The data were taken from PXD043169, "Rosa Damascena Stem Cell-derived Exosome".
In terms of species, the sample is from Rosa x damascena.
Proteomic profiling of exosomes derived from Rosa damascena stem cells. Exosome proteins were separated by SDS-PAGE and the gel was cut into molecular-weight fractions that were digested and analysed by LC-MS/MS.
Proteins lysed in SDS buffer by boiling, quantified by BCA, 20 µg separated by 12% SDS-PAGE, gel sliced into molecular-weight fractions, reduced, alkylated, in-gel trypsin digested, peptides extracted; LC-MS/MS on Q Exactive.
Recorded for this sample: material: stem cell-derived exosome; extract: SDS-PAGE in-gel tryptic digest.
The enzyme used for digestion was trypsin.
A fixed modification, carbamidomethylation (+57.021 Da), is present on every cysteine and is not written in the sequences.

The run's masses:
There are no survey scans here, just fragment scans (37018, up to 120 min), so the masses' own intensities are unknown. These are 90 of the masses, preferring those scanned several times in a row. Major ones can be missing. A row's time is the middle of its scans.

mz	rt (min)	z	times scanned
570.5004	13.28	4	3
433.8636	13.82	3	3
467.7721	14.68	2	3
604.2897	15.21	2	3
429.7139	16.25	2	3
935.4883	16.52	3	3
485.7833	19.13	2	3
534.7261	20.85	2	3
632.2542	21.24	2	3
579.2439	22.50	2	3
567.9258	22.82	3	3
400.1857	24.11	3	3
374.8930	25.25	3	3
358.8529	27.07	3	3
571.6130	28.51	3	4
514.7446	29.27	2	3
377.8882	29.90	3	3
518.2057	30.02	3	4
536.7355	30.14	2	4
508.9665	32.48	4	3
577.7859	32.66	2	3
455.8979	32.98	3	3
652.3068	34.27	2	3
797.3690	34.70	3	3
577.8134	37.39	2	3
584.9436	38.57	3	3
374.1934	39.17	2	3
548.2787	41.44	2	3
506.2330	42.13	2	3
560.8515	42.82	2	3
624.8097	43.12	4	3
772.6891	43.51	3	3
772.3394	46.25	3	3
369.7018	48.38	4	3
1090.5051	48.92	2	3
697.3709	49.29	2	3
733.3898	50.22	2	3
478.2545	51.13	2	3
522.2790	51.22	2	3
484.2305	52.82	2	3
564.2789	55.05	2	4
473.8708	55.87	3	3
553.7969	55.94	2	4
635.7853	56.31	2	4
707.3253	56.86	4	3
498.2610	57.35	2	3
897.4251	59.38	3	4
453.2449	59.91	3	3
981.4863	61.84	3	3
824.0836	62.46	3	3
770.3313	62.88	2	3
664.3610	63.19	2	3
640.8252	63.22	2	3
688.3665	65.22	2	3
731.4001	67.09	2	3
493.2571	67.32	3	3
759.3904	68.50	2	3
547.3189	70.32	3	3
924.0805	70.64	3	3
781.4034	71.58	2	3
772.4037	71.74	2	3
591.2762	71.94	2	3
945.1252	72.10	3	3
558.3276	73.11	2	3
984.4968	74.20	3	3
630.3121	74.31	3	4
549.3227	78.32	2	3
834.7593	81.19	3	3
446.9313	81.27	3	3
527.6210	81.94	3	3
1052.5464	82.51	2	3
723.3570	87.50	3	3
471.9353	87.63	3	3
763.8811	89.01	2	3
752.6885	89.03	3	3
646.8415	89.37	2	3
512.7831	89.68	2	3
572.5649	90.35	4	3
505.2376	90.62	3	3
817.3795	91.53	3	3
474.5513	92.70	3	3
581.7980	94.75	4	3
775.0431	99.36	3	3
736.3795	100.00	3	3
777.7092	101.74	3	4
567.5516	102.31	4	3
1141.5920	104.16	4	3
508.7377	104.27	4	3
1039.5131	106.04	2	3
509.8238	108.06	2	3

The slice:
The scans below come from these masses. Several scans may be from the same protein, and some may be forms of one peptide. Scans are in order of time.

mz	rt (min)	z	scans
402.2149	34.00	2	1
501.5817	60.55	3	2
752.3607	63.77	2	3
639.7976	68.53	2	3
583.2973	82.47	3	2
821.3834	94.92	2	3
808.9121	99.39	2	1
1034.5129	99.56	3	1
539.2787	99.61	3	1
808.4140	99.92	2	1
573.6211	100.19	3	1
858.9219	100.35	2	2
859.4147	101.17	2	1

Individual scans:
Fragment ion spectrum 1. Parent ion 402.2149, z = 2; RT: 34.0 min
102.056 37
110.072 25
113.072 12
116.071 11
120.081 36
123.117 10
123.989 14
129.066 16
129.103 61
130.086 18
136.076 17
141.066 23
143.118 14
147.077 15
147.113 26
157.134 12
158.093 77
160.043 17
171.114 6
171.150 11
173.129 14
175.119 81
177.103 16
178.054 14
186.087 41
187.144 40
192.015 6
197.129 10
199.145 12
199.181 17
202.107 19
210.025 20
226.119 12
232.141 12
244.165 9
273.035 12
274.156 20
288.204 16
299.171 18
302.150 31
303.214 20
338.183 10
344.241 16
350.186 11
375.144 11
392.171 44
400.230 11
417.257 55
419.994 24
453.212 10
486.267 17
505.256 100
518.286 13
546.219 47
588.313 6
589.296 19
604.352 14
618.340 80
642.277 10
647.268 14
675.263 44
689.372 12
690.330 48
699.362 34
First choice: NAILCGR
ID confidence: possible, 50%
Alternative assignments: NALLCGR [possible, 50%]
These differ only by I and L, which have the same mass.
Protein: Putative L-ascorbate oxidase (RchiOBHm_Chr5g0002711, A0A2P6Q2K9, Rosa chinensis)
Assignments for the first candidate:
y1: 175.119
y2: 232.141
y3: 392.171
y4: 505.256
y5: 618.340
y6: 689.372
b2: 186.087
b3: 299.171
y3-NH3: 375.144
a2: 158.093

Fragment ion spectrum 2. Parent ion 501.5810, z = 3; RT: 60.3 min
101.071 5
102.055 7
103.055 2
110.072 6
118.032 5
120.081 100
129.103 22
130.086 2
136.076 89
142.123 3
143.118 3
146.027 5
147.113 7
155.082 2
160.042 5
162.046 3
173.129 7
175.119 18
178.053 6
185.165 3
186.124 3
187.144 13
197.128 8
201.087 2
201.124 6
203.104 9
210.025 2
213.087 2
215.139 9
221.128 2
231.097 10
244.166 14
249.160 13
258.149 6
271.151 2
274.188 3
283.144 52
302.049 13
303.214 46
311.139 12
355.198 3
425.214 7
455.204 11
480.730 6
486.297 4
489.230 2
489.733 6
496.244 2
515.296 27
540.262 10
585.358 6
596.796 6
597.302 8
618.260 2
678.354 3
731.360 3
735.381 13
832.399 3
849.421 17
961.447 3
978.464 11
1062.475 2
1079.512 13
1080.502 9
First choice: FYITENGYPDKR
ID confidence: confident, 99%
Protein: Putative beta-glucosidase (RchiOBHm_Chr2g0174751, A0A2P6S6A5, Rosa chinensis)
Assignments:
y1: 175.119
y2: 303.214
y4: 515.296
y4++: 258.149
y5: 678.354
y6: 735.381
y7: 849.421
y7++: 425.214
y8: 978.464
y8++: 489.733
y9: 1079.512
y9++: 540.262
y10++: 596.796
b2: 311.139
y7-NH3: 832.399
y8-NH3: 961.447
y8-H2O++: 480.730
y9-NH3: 1062.475
a2: 283.144
internal-IT-CO: 187.144
internal-IT-H2O: 197.128
internal-TE-CO: 203.104
internal-PD: 213.087
internal-IT: 215.139
internal-TE: 231.097
imm. E: 102.055
imm. F: 120.081
imm. Y: 136.076
y10++ isotope: 597.302

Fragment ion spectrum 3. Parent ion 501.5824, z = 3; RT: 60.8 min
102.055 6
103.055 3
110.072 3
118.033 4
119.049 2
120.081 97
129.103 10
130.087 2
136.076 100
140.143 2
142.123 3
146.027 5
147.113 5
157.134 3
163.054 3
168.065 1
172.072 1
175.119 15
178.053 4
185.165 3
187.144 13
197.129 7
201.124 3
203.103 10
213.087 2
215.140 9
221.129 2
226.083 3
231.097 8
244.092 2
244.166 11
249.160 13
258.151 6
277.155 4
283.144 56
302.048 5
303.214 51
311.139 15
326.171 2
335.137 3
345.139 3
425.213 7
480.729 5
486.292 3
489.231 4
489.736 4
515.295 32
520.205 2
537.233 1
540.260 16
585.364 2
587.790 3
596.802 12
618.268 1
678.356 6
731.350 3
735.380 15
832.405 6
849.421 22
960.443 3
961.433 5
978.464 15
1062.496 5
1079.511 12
Same precursor as scan 2. Recurring here: scan 2's y6, y7, y7++, y8, y8++, y9, y9++ and y10++.
First choice: FYITENGYPDKR
ID confidence: confident, 99%
Protein: Putative beta-glucosidase (RchiOBHm_Chr2g0174751, A0A2P6S6A5, Rosa chinensis)
Assignments:
y1: 175.119
y2: 303.214
y4: 515.295
y4++: 258.151
y5: 678.356
y6: 735.380
y7: 849.421
y7++: 425.213
y8: 978.464
y8++: 489.736
y9: 1079.511
y9++: 540.260
y10++: 596.802
b2: 311.139
y8-NH3: 961.433
y8-H2O++: 480.729
a2: 283.144
internal-NG: 172.072
internal-IT-CO: 187.144
internal-IT-H2O: 197.129
internal-TE-CO: 203.103
internal-PD: 213.087
internal-IT: 215.140
internal-EN-H2O: 226.083
internal-TE: 231.097
internal-EN: 244.092
internal-YI-CO: 249.160
internal-YI: 277.155
internal-NGY: 335.137
internal-TEN: 345.139
imm. E: 102.055
imm. F: 120.081
imm. Y: 136.076

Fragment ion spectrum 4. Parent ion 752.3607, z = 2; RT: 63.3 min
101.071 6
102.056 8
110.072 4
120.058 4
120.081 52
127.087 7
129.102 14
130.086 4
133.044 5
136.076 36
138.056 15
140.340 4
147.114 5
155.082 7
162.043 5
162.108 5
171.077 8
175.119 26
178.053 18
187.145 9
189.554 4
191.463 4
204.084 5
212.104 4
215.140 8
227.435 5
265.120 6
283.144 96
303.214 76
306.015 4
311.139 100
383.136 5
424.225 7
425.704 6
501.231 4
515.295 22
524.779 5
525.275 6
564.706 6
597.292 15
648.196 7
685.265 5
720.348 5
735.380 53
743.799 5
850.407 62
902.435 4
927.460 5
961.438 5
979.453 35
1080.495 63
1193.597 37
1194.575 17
Relative to scan 3, the neutral mass is about 0.98 Da heavier. The peaks in common include scan 3's b2, y1, y2, y4 and y6. Shifted by that mass, divided by the ion's charge: scan 3's y7 to 850.407, y7++ to 425.704, y8 to 979.453, y9 to 1080.495, y10++ to 597.292.
First choice: FYITEN[+0.9840]GYPDKR
ID confidence: confident, 99%
Protein: Putative beta-glucosidase (RchiOBHm_Chr2g0174751, A0A2P6S6A5, Rosa chinensis)
Assignments:
y1: 175.119
y2: 303.214
y4: 515.295
y6: 735.380
y7: 850.407
y7++: 425.704
y8: 979.453
y9: 1080.495
y10: 1193.597
y10++: 597.292
b2: 311.139
b3: 424.225
b4: 525.275
y8-H2O: 961.438
a2: 283.144
internal-IT-CO: 187.145
internal-IT: 215.140
imm. E: 102.056
imm. F: 120.081
imm. Y: 136.076

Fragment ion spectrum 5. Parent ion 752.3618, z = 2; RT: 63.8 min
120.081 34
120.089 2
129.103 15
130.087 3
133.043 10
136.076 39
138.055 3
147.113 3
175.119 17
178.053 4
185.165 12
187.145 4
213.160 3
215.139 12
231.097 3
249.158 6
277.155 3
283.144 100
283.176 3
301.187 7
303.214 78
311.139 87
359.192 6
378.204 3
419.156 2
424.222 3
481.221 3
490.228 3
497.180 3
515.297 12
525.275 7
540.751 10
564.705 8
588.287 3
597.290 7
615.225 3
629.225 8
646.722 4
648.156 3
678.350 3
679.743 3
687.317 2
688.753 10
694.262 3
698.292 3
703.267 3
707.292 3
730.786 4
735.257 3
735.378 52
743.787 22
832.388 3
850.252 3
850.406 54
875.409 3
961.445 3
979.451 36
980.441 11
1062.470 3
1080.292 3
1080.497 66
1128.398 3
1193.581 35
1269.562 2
Same precursor as scan 4. Recurring here: that scan's y2, y4, y6, y7, y8, y9, y10 and y10++.
First choice: FYITEN[+0.9840]GYPDKR
ID confidence: confident, 99%
Protein: Putative beta-glucosidase (RchiOBHm_Chr2g0174751, A0A2P6S6A5, Rosa chinensis)
Assignments:
y1: 175.119
y2: 303.214
y4: 515.297
y6: 735.378
y7: 850.406
y8: 979.451
y8++: 490.228
y9: 1080.497
y9++: 540.751
y10: 1193.581
y10++: 597.290
b2: 311.139
b3: 424.222
b4: 525.275
y6-H2O++: 359.192
y7-H2O: 832.388
y8-H2O: 961.445
y8-H2O++: 481.221
y10-H2O++: 588.287
a2: 283.144
internal-IT-CO: 187.145
internal-IT: 215.139
internal-TE: 231.097
internal-YI-CO: 249.158
internal-YI: 277.155
internal-YIT: 378.204
imm. F: 120.081
imm. Y: 136.076

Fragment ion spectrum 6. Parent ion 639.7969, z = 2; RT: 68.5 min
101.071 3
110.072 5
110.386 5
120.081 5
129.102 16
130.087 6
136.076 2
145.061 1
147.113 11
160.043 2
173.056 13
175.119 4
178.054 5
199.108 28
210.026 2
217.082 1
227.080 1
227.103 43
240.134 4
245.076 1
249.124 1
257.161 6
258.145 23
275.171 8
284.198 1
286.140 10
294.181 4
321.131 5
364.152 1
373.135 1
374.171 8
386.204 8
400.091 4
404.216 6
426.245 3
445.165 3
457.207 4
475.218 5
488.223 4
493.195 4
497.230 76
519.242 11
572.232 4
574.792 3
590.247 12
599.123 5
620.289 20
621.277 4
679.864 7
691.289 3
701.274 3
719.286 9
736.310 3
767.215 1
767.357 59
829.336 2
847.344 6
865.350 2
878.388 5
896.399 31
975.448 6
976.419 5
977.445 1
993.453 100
First choice: DGLPEFTDEQK
ID confidence: confident, 99%
Protein: Putative beta-glucosidase (RchiOBHm_Chr2g0174751, A0A2P6S6A5, Rosa chinensis)
Assignments:
y1: 147.113
y2: 275.171
y3: 404.216
y4: 519.242
y5: 620.289
y6: 767.357
y7: 896.399
y8: 993.453
y8++: 497.230
b2: 173.056
b3: 286.140
y1-H2O: 129.102
y1-NH3: 130.087
y2-H2O: 257.161
y3-H2O: 386.204
y7-H2O: 878.388
y8-H2O: 975.448
y8-NH3: 976.419
y8-H2O++: 488.223
a2: 145.061
a3: 258.145
internal-PE-CO: 199.108
internal-TD: 217.082
internal-PE: 227.103
internal-DE: 245.076
internal-FT: 249.124
internal-FTD: 364.152
internal-DEQ: 373.135
internal-PEF: 374.171
internal-PEFT: 475.218
internal-EFTD: 493.195
internal-PEFTD: 590.247
internal-PEFTDE: 719.286
imm. Q: 101.071
imm. F: 120.081

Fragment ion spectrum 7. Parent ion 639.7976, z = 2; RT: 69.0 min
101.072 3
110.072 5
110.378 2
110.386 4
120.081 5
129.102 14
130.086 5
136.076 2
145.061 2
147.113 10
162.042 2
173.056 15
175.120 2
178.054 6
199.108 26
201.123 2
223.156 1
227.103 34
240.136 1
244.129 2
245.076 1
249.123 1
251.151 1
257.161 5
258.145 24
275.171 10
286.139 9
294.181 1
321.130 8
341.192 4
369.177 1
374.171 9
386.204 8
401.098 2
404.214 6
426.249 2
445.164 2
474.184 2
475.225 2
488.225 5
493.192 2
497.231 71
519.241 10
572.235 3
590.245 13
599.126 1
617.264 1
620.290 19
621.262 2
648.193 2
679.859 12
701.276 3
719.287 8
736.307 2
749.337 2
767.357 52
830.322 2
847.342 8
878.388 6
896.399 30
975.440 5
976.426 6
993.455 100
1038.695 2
The same precursor as scan 6. Recurring here: that scan's y2, y3, y4, y5, y6, y7, y8 and y8++.
First choice: DGLPEFTDEQK
ID confidence: confident, 99%
Protein: Putative beta-glucosidase (RchiOBHm_Chr2g0174751, A0A2P6S6A5, Rosa chinensis)
Assignments:
y1: 147.113
y2: 275.171
y3: 404.214
y4: 519.241
y5: 620.290
y6: 767.357
y7: 896.399
y8: 993.455
y8++: 497.231
b2: 173.056
b3: 286.139
y1-H2O: 129.102
y1-NH3: 130.086
y2-H2O: 257.161
y3-H2O: 386.204
y7-H2O: 878.388
y8-H2O: 975.440
y8-NH3: 976.426
y8-H2O++: 488.225
a2: 145.061
a3: 258.145
internal-PE-CO: 199.108
internal-PE: 227.103
internal-DE: 245.076
internal-FT: 249.123
internal-PEF: 374.171
internal-TDEQ: 474.184
internal-EFTD: 493.192
internal-PEFTD: 590.245
internal-PEFTDE: 719.287
imm. Q: 101.072
imm. F: 120.081

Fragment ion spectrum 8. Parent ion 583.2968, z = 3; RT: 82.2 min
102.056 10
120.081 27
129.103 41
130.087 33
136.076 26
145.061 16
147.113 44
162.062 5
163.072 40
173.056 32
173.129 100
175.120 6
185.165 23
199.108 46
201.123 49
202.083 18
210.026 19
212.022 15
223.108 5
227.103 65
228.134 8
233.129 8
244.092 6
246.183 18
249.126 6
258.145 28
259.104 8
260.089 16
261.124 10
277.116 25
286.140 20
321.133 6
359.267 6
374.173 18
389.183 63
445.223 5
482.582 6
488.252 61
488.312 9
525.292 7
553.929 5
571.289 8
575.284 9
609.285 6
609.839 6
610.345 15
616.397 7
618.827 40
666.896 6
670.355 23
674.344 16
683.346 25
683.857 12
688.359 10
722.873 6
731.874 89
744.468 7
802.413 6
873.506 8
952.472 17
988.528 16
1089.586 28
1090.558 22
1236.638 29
Relative to scan 7, the neutral mass is about 469.29 Da heavier. Shared peaks include that scan's b2, b3 and y1. Moved by the same mass: that scan's y2 to 744.468 (y6 here), y3 to 873.506 (y7 here), y4 to 988.528 (y8 here), y5 to 1089.586 (y9 here), y6 to 1236.638 (y10 here).
First choice: DGLPEFTDEQKELVK
ID confidence: confident, 99%
Protein: Putative beta-glucosidase (RchiOBHm_Chr2g0174751, A0A2P6S6A5, Rosa chinensis)
Assignments:
y1: 147.113
y2: 246.183
y3: 359.267
y4: 488.312
y5: 616.397
y6: 744.468
y7: 873.506
y8: 988.528
y9: 1089.586
y10: 1236.638
y10++: 618.827
y11++: 683.346
y12++: 731.874
y12+++: 488.252
b2: 173.056
b3: 286.140
y1-H2O: 129.103
y1-NH3: 130.087
y11-H2O++: 674.344
y12-H2O++: 722.873
a2: 145.061
a3: 258.145
internal-PEF: 374.173
imm. E: 102.056
imm. F: 120.081

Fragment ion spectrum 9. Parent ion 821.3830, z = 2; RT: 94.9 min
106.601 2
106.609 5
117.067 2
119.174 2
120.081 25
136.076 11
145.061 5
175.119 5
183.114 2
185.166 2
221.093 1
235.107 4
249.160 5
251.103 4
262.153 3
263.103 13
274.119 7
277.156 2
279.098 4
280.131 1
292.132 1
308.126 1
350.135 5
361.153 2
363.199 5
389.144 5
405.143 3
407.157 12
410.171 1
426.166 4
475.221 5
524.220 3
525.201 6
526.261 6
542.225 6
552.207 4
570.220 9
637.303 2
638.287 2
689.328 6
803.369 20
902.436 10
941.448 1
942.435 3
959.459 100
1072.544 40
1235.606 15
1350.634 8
First choice: GSFDYIGVNYYTSR
ID confidence: confident, 99%
Protein: Putative beta-glucosidase (RchiOBHm_Chr2g0174751, A0A2P6S6A5, Rosa chinensis)
Assignments:
y1: 175.119
y2: 262.153
y3: 363.199
y4: 526.261
y5: 689.328
y6: 803.369
y7: 902.436
y8: 959.459
y9: 1072.544
y10: 1235.606
y11: 1350.634
b2: 145.061
b3: 292.132
b4: 407.157
b5: 570.220
y8-H2O: 941.448
y8-NH3: 942.435
b3-H2O: 274.119
b4-H2O: 389.144
b5-H2O: 552.207
a2: 117.067
a5: 542.225
internal-SF: 235.107
internal-YI-CO: 249.160
internal-DY-CO: 251.103
internal-FD: 263.103
internal-YI: 277.156
internal-DY: 279.098
internal-SFD: 350.135
internal-FDY: 426.166
imm. F: 120.081
imm. Y: 136.076

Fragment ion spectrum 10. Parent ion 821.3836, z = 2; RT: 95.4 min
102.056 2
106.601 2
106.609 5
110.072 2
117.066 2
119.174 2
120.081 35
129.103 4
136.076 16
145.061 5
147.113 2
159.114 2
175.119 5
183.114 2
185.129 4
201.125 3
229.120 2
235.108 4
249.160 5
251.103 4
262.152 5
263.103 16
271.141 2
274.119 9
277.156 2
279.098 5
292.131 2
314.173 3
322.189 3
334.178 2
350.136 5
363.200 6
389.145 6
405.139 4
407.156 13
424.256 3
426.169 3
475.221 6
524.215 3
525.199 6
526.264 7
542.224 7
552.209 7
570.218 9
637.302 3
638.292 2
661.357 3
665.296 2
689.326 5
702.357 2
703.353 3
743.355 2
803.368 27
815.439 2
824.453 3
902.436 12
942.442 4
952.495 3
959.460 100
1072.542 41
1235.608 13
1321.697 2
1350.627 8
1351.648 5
The same precursor as scan 9. The peaks in common include scan 9's y4, y5, y6, y7, y8, y9, y10 and y11.
First choice: GSFDYIGVNYYTSR
ID confidence: confident, 99%
Protein: Putative beta-glucosidase (RchiOBHm_Chr2g0174751, A0A2P6S6A5, Rosa chinensis)
Assignments:
y1: 175.119
y2: 262.152
y3: 363.200
y4: 526.264
y5: 689.326
y6: 803.368
y7: 902.436
y8: 959.460
y9: 1072.542
y10: 1235.608
y11: 1350.627
b2: 145.061
b3: 292.131
b4: 407.156
b5: 570.218
y8-NH3: 942.442
b3-H2O: 274.119
b4-H2O: 389.145
b5-H2O: 552.209
b6-H2O: 665.296
a2: 117.066
a5: 542.224
internal-SF: 235.108
internal-YI-CO: 249.160
internal-DY-CO: 251.103
internal-FD: 263.103
internal-GVN: 271.141
internal-YI: 277.156
internal-DY: 279.098
internal-YIG: 334.178
internal-SFD: 350.136
internal-FDY: 426.169
imm. F: 120.081
imm. Y: 136.076

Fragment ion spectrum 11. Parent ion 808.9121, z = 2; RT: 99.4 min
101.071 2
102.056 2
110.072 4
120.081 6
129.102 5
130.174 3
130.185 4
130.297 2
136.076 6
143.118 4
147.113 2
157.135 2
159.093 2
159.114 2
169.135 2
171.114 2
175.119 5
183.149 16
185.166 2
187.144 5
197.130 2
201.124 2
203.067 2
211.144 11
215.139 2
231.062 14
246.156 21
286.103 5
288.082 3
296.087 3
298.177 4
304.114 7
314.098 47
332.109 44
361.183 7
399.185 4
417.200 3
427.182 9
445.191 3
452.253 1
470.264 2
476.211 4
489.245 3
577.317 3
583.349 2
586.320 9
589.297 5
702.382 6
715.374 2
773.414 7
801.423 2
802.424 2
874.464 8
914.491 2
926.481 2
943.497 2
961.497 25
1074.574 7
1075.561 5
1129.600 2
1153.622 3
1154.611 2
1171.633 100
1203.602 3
First choice: DDTIPLSTALIDDAR picked at isotope +1
ID confidence: confident, 99%
Protein: Putative beta-glucosidase (RchiOBHm_Chr2g0174751, A0A2P6S6A5, Rosa chinensis)
Assignments:
y1: 175.119
y2: 246.156
y3: 361.183
y4: 476.211
y5: 589.297
y6: 702.382
y7: 773.414
y8: 874.464
y9: 961.497
y10: 1074.574
y11: 1171.633
y11++: 586.320
b2: 231.062
b3: 332.109
b4: 445.191
y11-H2O: 1153.622
y11-NH3: 1154.611
y11-H2O++: 577.317
b3-H2O: 314.098
b4-H2O: 427.182
a2: 203.067
a3: 304.114
a4: 417.200
internal-IP-CO: 183.149
internal-TI-CO: 187.144
internal-TI-H2O: 197.130
internal-LS: 201.124
internal-IP: 211.144
internal-TI: 215.139
internal-PLS: 298.177
internal-PLSTA: 470.264
internal-PLSTAL: 583.349

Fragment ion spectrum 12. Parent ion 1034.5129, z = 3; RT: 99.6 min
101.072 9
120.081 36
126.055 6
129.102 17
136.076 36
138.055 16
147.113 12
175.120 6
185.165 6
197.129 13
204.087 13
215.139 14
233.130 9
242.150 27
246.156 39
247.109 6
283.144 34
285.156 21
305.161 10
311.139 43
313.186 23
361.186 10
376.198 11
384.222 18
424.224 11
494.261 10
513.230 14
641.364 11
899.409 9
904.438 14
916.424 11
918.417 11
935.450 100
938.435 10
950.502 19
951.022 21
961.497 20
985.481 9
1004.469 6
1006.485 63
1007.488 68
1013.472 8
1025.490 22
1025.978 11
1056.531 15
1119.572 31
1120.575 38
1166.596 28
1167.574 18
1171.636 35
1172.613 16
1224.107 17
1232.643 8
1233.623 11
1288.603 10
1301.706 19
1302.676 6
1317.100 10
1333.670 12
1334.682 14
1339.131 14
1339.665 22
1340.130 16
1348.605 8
First choice: FYITEN[+0.9840]GYPDKRDDTIPLSTALIDDAR picked at isotope +1
ID confidence: probable, 90%
Protein: Putative beta-glucosidase (RchiOBHm_Chr2g0174751, A0A2P6S6A5, Rosa chinensis)
Assignments:
y1: 175.120
y2: 246.156
y3: 361.186
y9: 961.497
y11: 1171.636
y17++: 950.502
y21++: 1166.596
y22++: 1224.107
y24++: 1339.131
b2: 311.139
b3: 424.224
a2: 283.144
imm. F: 120.081
imm. Y: 136.076

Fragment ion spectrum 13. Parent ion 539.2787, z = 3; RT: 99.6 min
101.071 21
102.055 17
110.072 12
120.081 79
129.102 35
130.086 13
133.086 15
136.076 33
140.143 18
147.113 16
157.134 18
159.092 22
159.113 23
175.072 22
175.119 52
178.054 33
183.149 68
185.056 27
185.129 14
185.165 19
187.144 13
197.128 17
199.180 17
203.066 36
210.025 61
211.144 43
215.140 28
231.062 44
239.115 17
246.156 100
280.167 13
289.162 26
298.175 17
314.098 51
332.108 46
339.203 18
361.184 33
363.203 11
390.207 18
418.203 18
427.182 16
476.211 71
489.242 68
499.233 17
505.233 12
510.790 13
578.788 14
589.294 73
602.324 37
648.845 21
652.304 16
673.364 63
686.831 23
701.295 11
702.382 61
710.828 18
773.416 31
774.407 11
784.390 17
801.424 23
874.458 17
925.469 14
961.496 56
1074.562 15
First choice: DDTIPLSTALIDDAR
ID confidence: confident, 99%
Protein: Putative beta-glucosidase (RchiOBHm_Chr2g0174751, A0A2P6S6A5, Rosa chinensis)
Assignments:
y1: 175.119
y2: 246.156
y3: 361.184
y4: 476.211
y5: 589.294
y6: 702.382
y7: 773.416
y8: 874.458
y9: 961.496
b2: 231.062
b3: 332.108
b3-H2O: 314.098
b4-H2O: 427.182
a2: 203.066
internal-PLS-H2O: 280.167
internal-PLS: 298.175

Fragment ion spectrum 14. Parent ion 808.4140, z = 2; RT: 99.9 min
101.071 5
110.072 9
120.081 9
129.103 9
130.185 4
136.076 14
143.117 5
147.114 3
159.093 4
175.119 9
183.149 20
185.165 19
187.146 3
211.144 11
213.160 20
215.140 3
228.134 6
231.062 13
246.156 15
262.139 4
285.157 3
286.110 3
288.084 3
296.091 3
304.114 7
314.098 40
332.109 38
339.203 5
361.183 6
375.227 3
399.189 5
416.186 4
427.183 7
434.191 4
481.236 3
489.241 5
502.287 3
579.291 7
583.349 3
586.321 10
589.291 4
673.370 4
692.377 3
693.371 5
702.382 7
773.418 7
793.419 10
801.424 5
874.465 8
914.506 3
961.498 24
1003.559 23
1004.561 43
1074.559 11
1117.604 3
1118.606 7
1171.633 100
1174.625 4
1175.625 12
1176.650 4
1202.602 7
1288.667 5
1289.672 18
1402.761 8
Same neutral mass as scan 13, at another charge and at about the same time. The peaks in common include scan 13's y1, y2, y3, y5, y6, y7, y8 and y9.
First choice: DDTIPLSTALIDDAR
ID confidence: confident, 99%
Protein: Putative beta-glucosidase (RchiOBHm_Chr2g0174751, A0A2P6S6A5, Rosa chinensis)
Assignments:
y1: 175.119
y2: 246.156
y3: 361.183
y5: 589.291
y6: 702.382
y7: 773.418
y8: 874.465
y9: 961.498
y11: 1171.633
y11++: 586.321
b2: 231.062
b3: 332.109
b3-H2O: 314.098
b4-H2O: 427.183
a3: 304.114
internal-IP-CO: 183.149
internal-TI-CO: 187.146
internal-IP: 211.144
internal-TI: 215.140
internal-PLSTAL: 583.349
Probably mixed in: LVINGNPITIFQER (2+, m/z 807.46): b2 213.160, y4 579.291, y5 692.377, y6 793.419, y8 1003.559, y9 1117.604, y10 1174.625, y11 1288.667

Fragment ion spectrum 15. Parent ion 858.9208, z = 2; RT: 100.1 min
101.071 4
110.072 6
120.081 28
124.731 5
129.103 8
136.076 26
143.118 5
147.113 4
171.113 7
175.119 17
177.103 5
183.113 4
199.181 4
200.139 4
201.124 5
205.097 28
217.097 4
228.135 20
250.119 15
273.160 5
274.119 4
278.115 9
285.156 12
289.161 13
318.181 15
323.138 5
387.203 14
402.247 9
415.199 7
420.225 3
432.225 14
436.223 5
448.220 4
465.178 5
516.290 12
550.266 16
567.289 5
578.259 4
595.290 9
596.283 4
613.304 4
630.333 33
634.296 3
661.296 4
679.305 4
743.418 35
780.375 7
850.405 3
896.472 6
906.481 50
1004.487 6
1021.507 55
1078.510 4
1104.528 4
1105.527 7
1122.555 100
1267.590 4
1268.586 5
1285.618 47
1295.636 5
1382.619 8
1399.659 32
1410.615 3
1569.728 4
First choice: FGLNYTDYLNNLNR
ID confidence: confident, 99%
Protein: Putative beta-glucosidase (RchiOBHm_Chr2g0174751, A0A2P6S6A5, Rosa chinensis)
Assignments:
y1: 175.119
y2: 289.161
y3: 402.247
y4: 516.290
y5: 630.333
y6: 743.418
y7: 906.481
y8: 1021.507
y9: 1122.555
y10: 1285.618
y11: 1399.659
b2: 205.097
b3: 318.181
b4: 432.225
b5: 595.290
y5-NH3: 613.304
y8-NH3: 1004.487
y9-NH3: 1105.527
y10-NH3: 1268.586
b4-NH3: 415.199
b5-NH3: 578.259
b6-NH3: 679.305
a2: 177.103
a5: 567.289
p-NH3++: 850.405
internal-GL-CO: 143.118
internal-GL: 171.113
internal-LN-CO: 200.139
internal-LN: 228.135
internal-NY-CO: 250.119
internal-NY: 278.115
internal-GLN: 285.156
internal-GLNY: 448.220
imm. F: 120.081
imm. Y: 136.076

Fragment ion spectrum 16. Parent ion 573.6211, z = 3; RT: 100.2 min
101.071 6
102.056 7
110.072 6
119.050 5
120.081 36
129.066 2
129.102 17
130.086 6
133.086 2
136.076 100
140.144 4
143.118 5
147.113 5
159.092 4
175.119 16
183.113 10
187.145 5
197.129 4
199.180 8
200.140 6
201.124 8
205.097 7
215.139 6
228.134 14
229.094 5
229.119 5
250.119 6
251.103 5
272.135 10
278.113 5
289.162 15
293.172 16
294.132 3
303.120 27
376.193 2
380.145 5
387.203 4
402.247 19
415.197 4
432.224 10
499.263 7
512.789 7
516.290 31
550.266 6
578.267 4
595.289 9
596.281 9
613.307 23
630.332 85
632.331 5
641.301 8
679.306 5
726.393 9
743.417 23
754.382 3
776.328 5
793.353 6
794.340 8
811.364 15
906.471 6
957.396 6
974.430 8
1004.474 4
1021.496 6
First choice: FGLNYTDYLNNLNR picked at isotope +2
ID confidence: confident, 99%
Protein: Putative beta-glucosidase (RchiOBHm_Chr2g0174751, A0A2P6S6A5, Rosa chinensis)
Assignments:
y1: 175.119
y2: 289.162
y3: 402.247
y4: 516.290
y5: 630.332
y6: 743.417
b2: 205.097
b4: 432.224
b5: 595.289
b7: 811.364
b8: 974.430
y2-NH3: 272.135
y4-NH3: 499.263
y5-NH3: 613.307
y6-NH3: 726.393
y8-NH3: 1004.474
b4-NH3: 415.197
b5-NH3: 578.267
b6-NH3: 679.306
b7-H2O: 793.353
b7-NH3: 794.340
b8-NH3: 957.396
internal-LN-CO: 200.140
internal-LN: 228.134
internal-NN: 229.094
internal-NY-CO: 250.119
internal-NY: 278.113
internal-YTD: 380.145
imm. F: 120.081
imm. Y: 136.076

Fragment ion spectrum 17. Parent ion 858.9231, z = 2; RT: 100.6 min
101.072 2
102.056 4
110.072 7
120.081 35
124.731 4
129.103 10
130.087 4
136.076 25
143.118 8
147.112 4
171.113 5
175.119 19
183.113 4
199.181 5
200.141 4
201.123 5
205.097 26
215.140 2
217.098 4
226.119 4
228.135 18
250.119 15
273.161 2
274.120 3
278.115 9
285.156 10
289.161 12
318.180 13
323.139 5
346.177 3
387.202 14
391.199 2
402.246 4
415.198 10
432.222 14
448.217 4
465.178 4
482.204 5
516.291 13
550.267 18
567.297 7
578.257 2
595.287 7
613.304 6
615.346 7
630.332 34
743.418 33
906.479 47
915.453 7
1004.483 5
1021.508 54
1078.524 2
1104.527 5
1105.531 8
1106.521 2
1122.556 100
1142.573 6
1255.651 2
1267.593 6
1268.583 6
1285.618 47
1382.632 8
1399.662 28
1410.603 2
The same precursor as scan 15. Shared peaks include that scan's y4, y5, y6, y7, y8, y9, y10 and y11.
First choice: FGLNYTDYLNNLNR
ID confidence: confident, 99%
Protein: Putative beta-glucosidase (RchiOBHm_Chr2g0174751, A0A2P6S6A5, Rosa chinensis)
Assignments:
y1: 175.119
y2: 289.161
y3: 402.246
y4: 516.291
y5: 630.332
y6: 743.418
y7: 906.479
y8: 1021.508
y9: 1122.556
y10: 1285.618
y11: 1399.662
b2: 205.097
b3: 318.180
b4: 432.222
b5: 595.287
y5-NH3: 613.304
y8-NH3: 1004.483
y9-NH3: 1105.531
y10-NH3: 1268.583
y11-NH3: 1382.632
b4-NH3: 415.198
b5-NH3: 578.257
a5: 567.297
internal-GL-CO: 143.118
internal-GL: 171.113
internal-LN-CO: 200.141
internal-LN: 228.135
internal-NY-CO: 250.119
internal-NY: 278.115
internal-GLN: 285.156
internal-LNY: 391.199
internal-GLNY: 448.217
imm. F: 120.081
imm. Y: 136.076

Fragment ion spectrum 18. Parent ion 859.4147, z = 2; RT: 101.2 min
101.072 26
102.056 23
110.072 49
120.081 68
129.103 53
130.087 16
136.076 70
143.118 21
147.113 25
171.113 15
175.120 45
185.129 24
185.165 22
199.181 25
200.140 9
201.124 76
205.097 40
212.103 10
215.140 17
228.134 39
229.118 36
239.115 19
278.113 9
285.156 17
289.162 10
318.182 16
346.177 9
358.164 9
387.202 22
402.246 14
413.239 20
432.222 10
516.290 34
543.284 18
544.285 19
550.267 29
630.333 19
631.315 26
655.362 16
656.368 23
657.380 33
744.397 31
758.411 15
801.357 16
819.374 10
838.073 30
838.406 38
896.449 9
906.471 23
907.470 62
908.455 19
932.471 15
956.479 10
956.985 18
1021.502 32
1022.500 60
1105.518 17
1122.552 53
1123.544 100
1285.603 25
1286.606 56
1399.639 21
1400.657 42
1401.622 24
Relative to scan 17, the neutral mass is about 0.98 Da heavier. The peaks in common include scan 17's b2, b3, b4, y1, y2, y3 and y4. Moved by the same mass: that scan's y5 to 631.315, y6 to 744.397, y7 to 907.470, y8 to 1022.500, y9 to 1123.544.
First choice: FGLNYTDYLN[+0.9840]NLNR
ID confidence: probable, 85%
Alternative assignments: FGLNYTDYLNN[+0.9840]LNR [unlikely, 10%]
The site of the modification is ambiguous.
Protein: Putative beta-glucosidase (RchiOBHm_Chr2g0174751, A0A2P6S6A5, Rosa chinensis)
Assignments for the first candidate:
y1: 175.120
y2: 289.162
y3: 402.246
y4: 516.290
y5: 631.315
y6: 744.397
y7: 907.470
y8: 1022.500
y9: 1123.544
y10: 1286.606
y11: 1400.657
b2: 205.097
b3: 318.182
b4: 432.222
y9-H2O: 1105.518
internal-GLN: 285.156
imm. F: 120.081
imm. Y: 136.076

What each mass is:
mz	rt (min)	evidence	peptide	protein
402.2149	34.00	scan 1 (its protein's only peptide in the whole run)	NAILCGR (I or L uncertain)	Putative L-ascorbate oxidase (A0A2P6Q2K9) (rests on one peptide)
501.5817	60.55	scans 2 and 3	FYITENGYPDKR	Putative beta-glucosidase (A0A2P6S6A5)
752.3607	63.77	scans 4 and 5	FYITEN[+0.9840]GYPDKR	Putative beta-glucosidase (A0A2P6S6A5)
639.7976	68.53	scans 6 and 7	DGLPEFTDEQK	Putative beta-glucosidase (A0A2P6S6A5)
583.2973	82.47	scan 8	DGLPEFTDEQKELVK	Putative beta-glucosidase (A0A2P6S6A5)
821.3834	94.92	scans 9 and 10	GSFDYIGVNYYTSR	Putative beta-glucosidase (A0A2P6S6A5)
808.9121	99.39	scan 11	DDTIPLSTALIDDAR picked at isotope +1	Putative beta-glucosidase (A0A2P6S6A5)
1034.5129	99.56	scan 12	FYITEN[+0.9840]GYPDKRDDTIPLSTALIDDAR picked at isotope +1	Putative beta-glucosidase (A0A2P6S6A5)
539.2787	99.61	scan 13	DDTIPLSTALIDDAR	Putative beta-glucosidase (A0A2P6S6A5)
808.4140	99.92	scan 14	DDTIPLSTALIDDAR	Putative beta-glucosidase (A0A2P6S6A5)
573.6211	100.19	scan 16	FGLNYTDYLNNLNR picked at isotope +2	Putative beta-glucosidase (A0A2P6S6A5)
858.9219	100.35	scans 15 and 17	FGLNYTDYLNNLNR	Putative beta-glucosidase (A0A2P6S6A5)
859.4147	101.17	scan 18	FGLNYTDYLN[+0.9840]NLNR (site uncertain)	Putative beta-glucosidase (A0A2P6S6A5)

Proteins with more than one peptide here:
- Scans 2, 3, 4, 5, 6, 7, 8, 9, 10, 11, 12, 13, 14, 15, 16, 17 and 18: 7 peptides of Putative beta-glucosidase (RchiOBHm_Chr2g0174751, A0A2P6S6A5, Rosa chinensis). These scans cover residues 375-403, 469-495 and 538-551 of its 567 residues.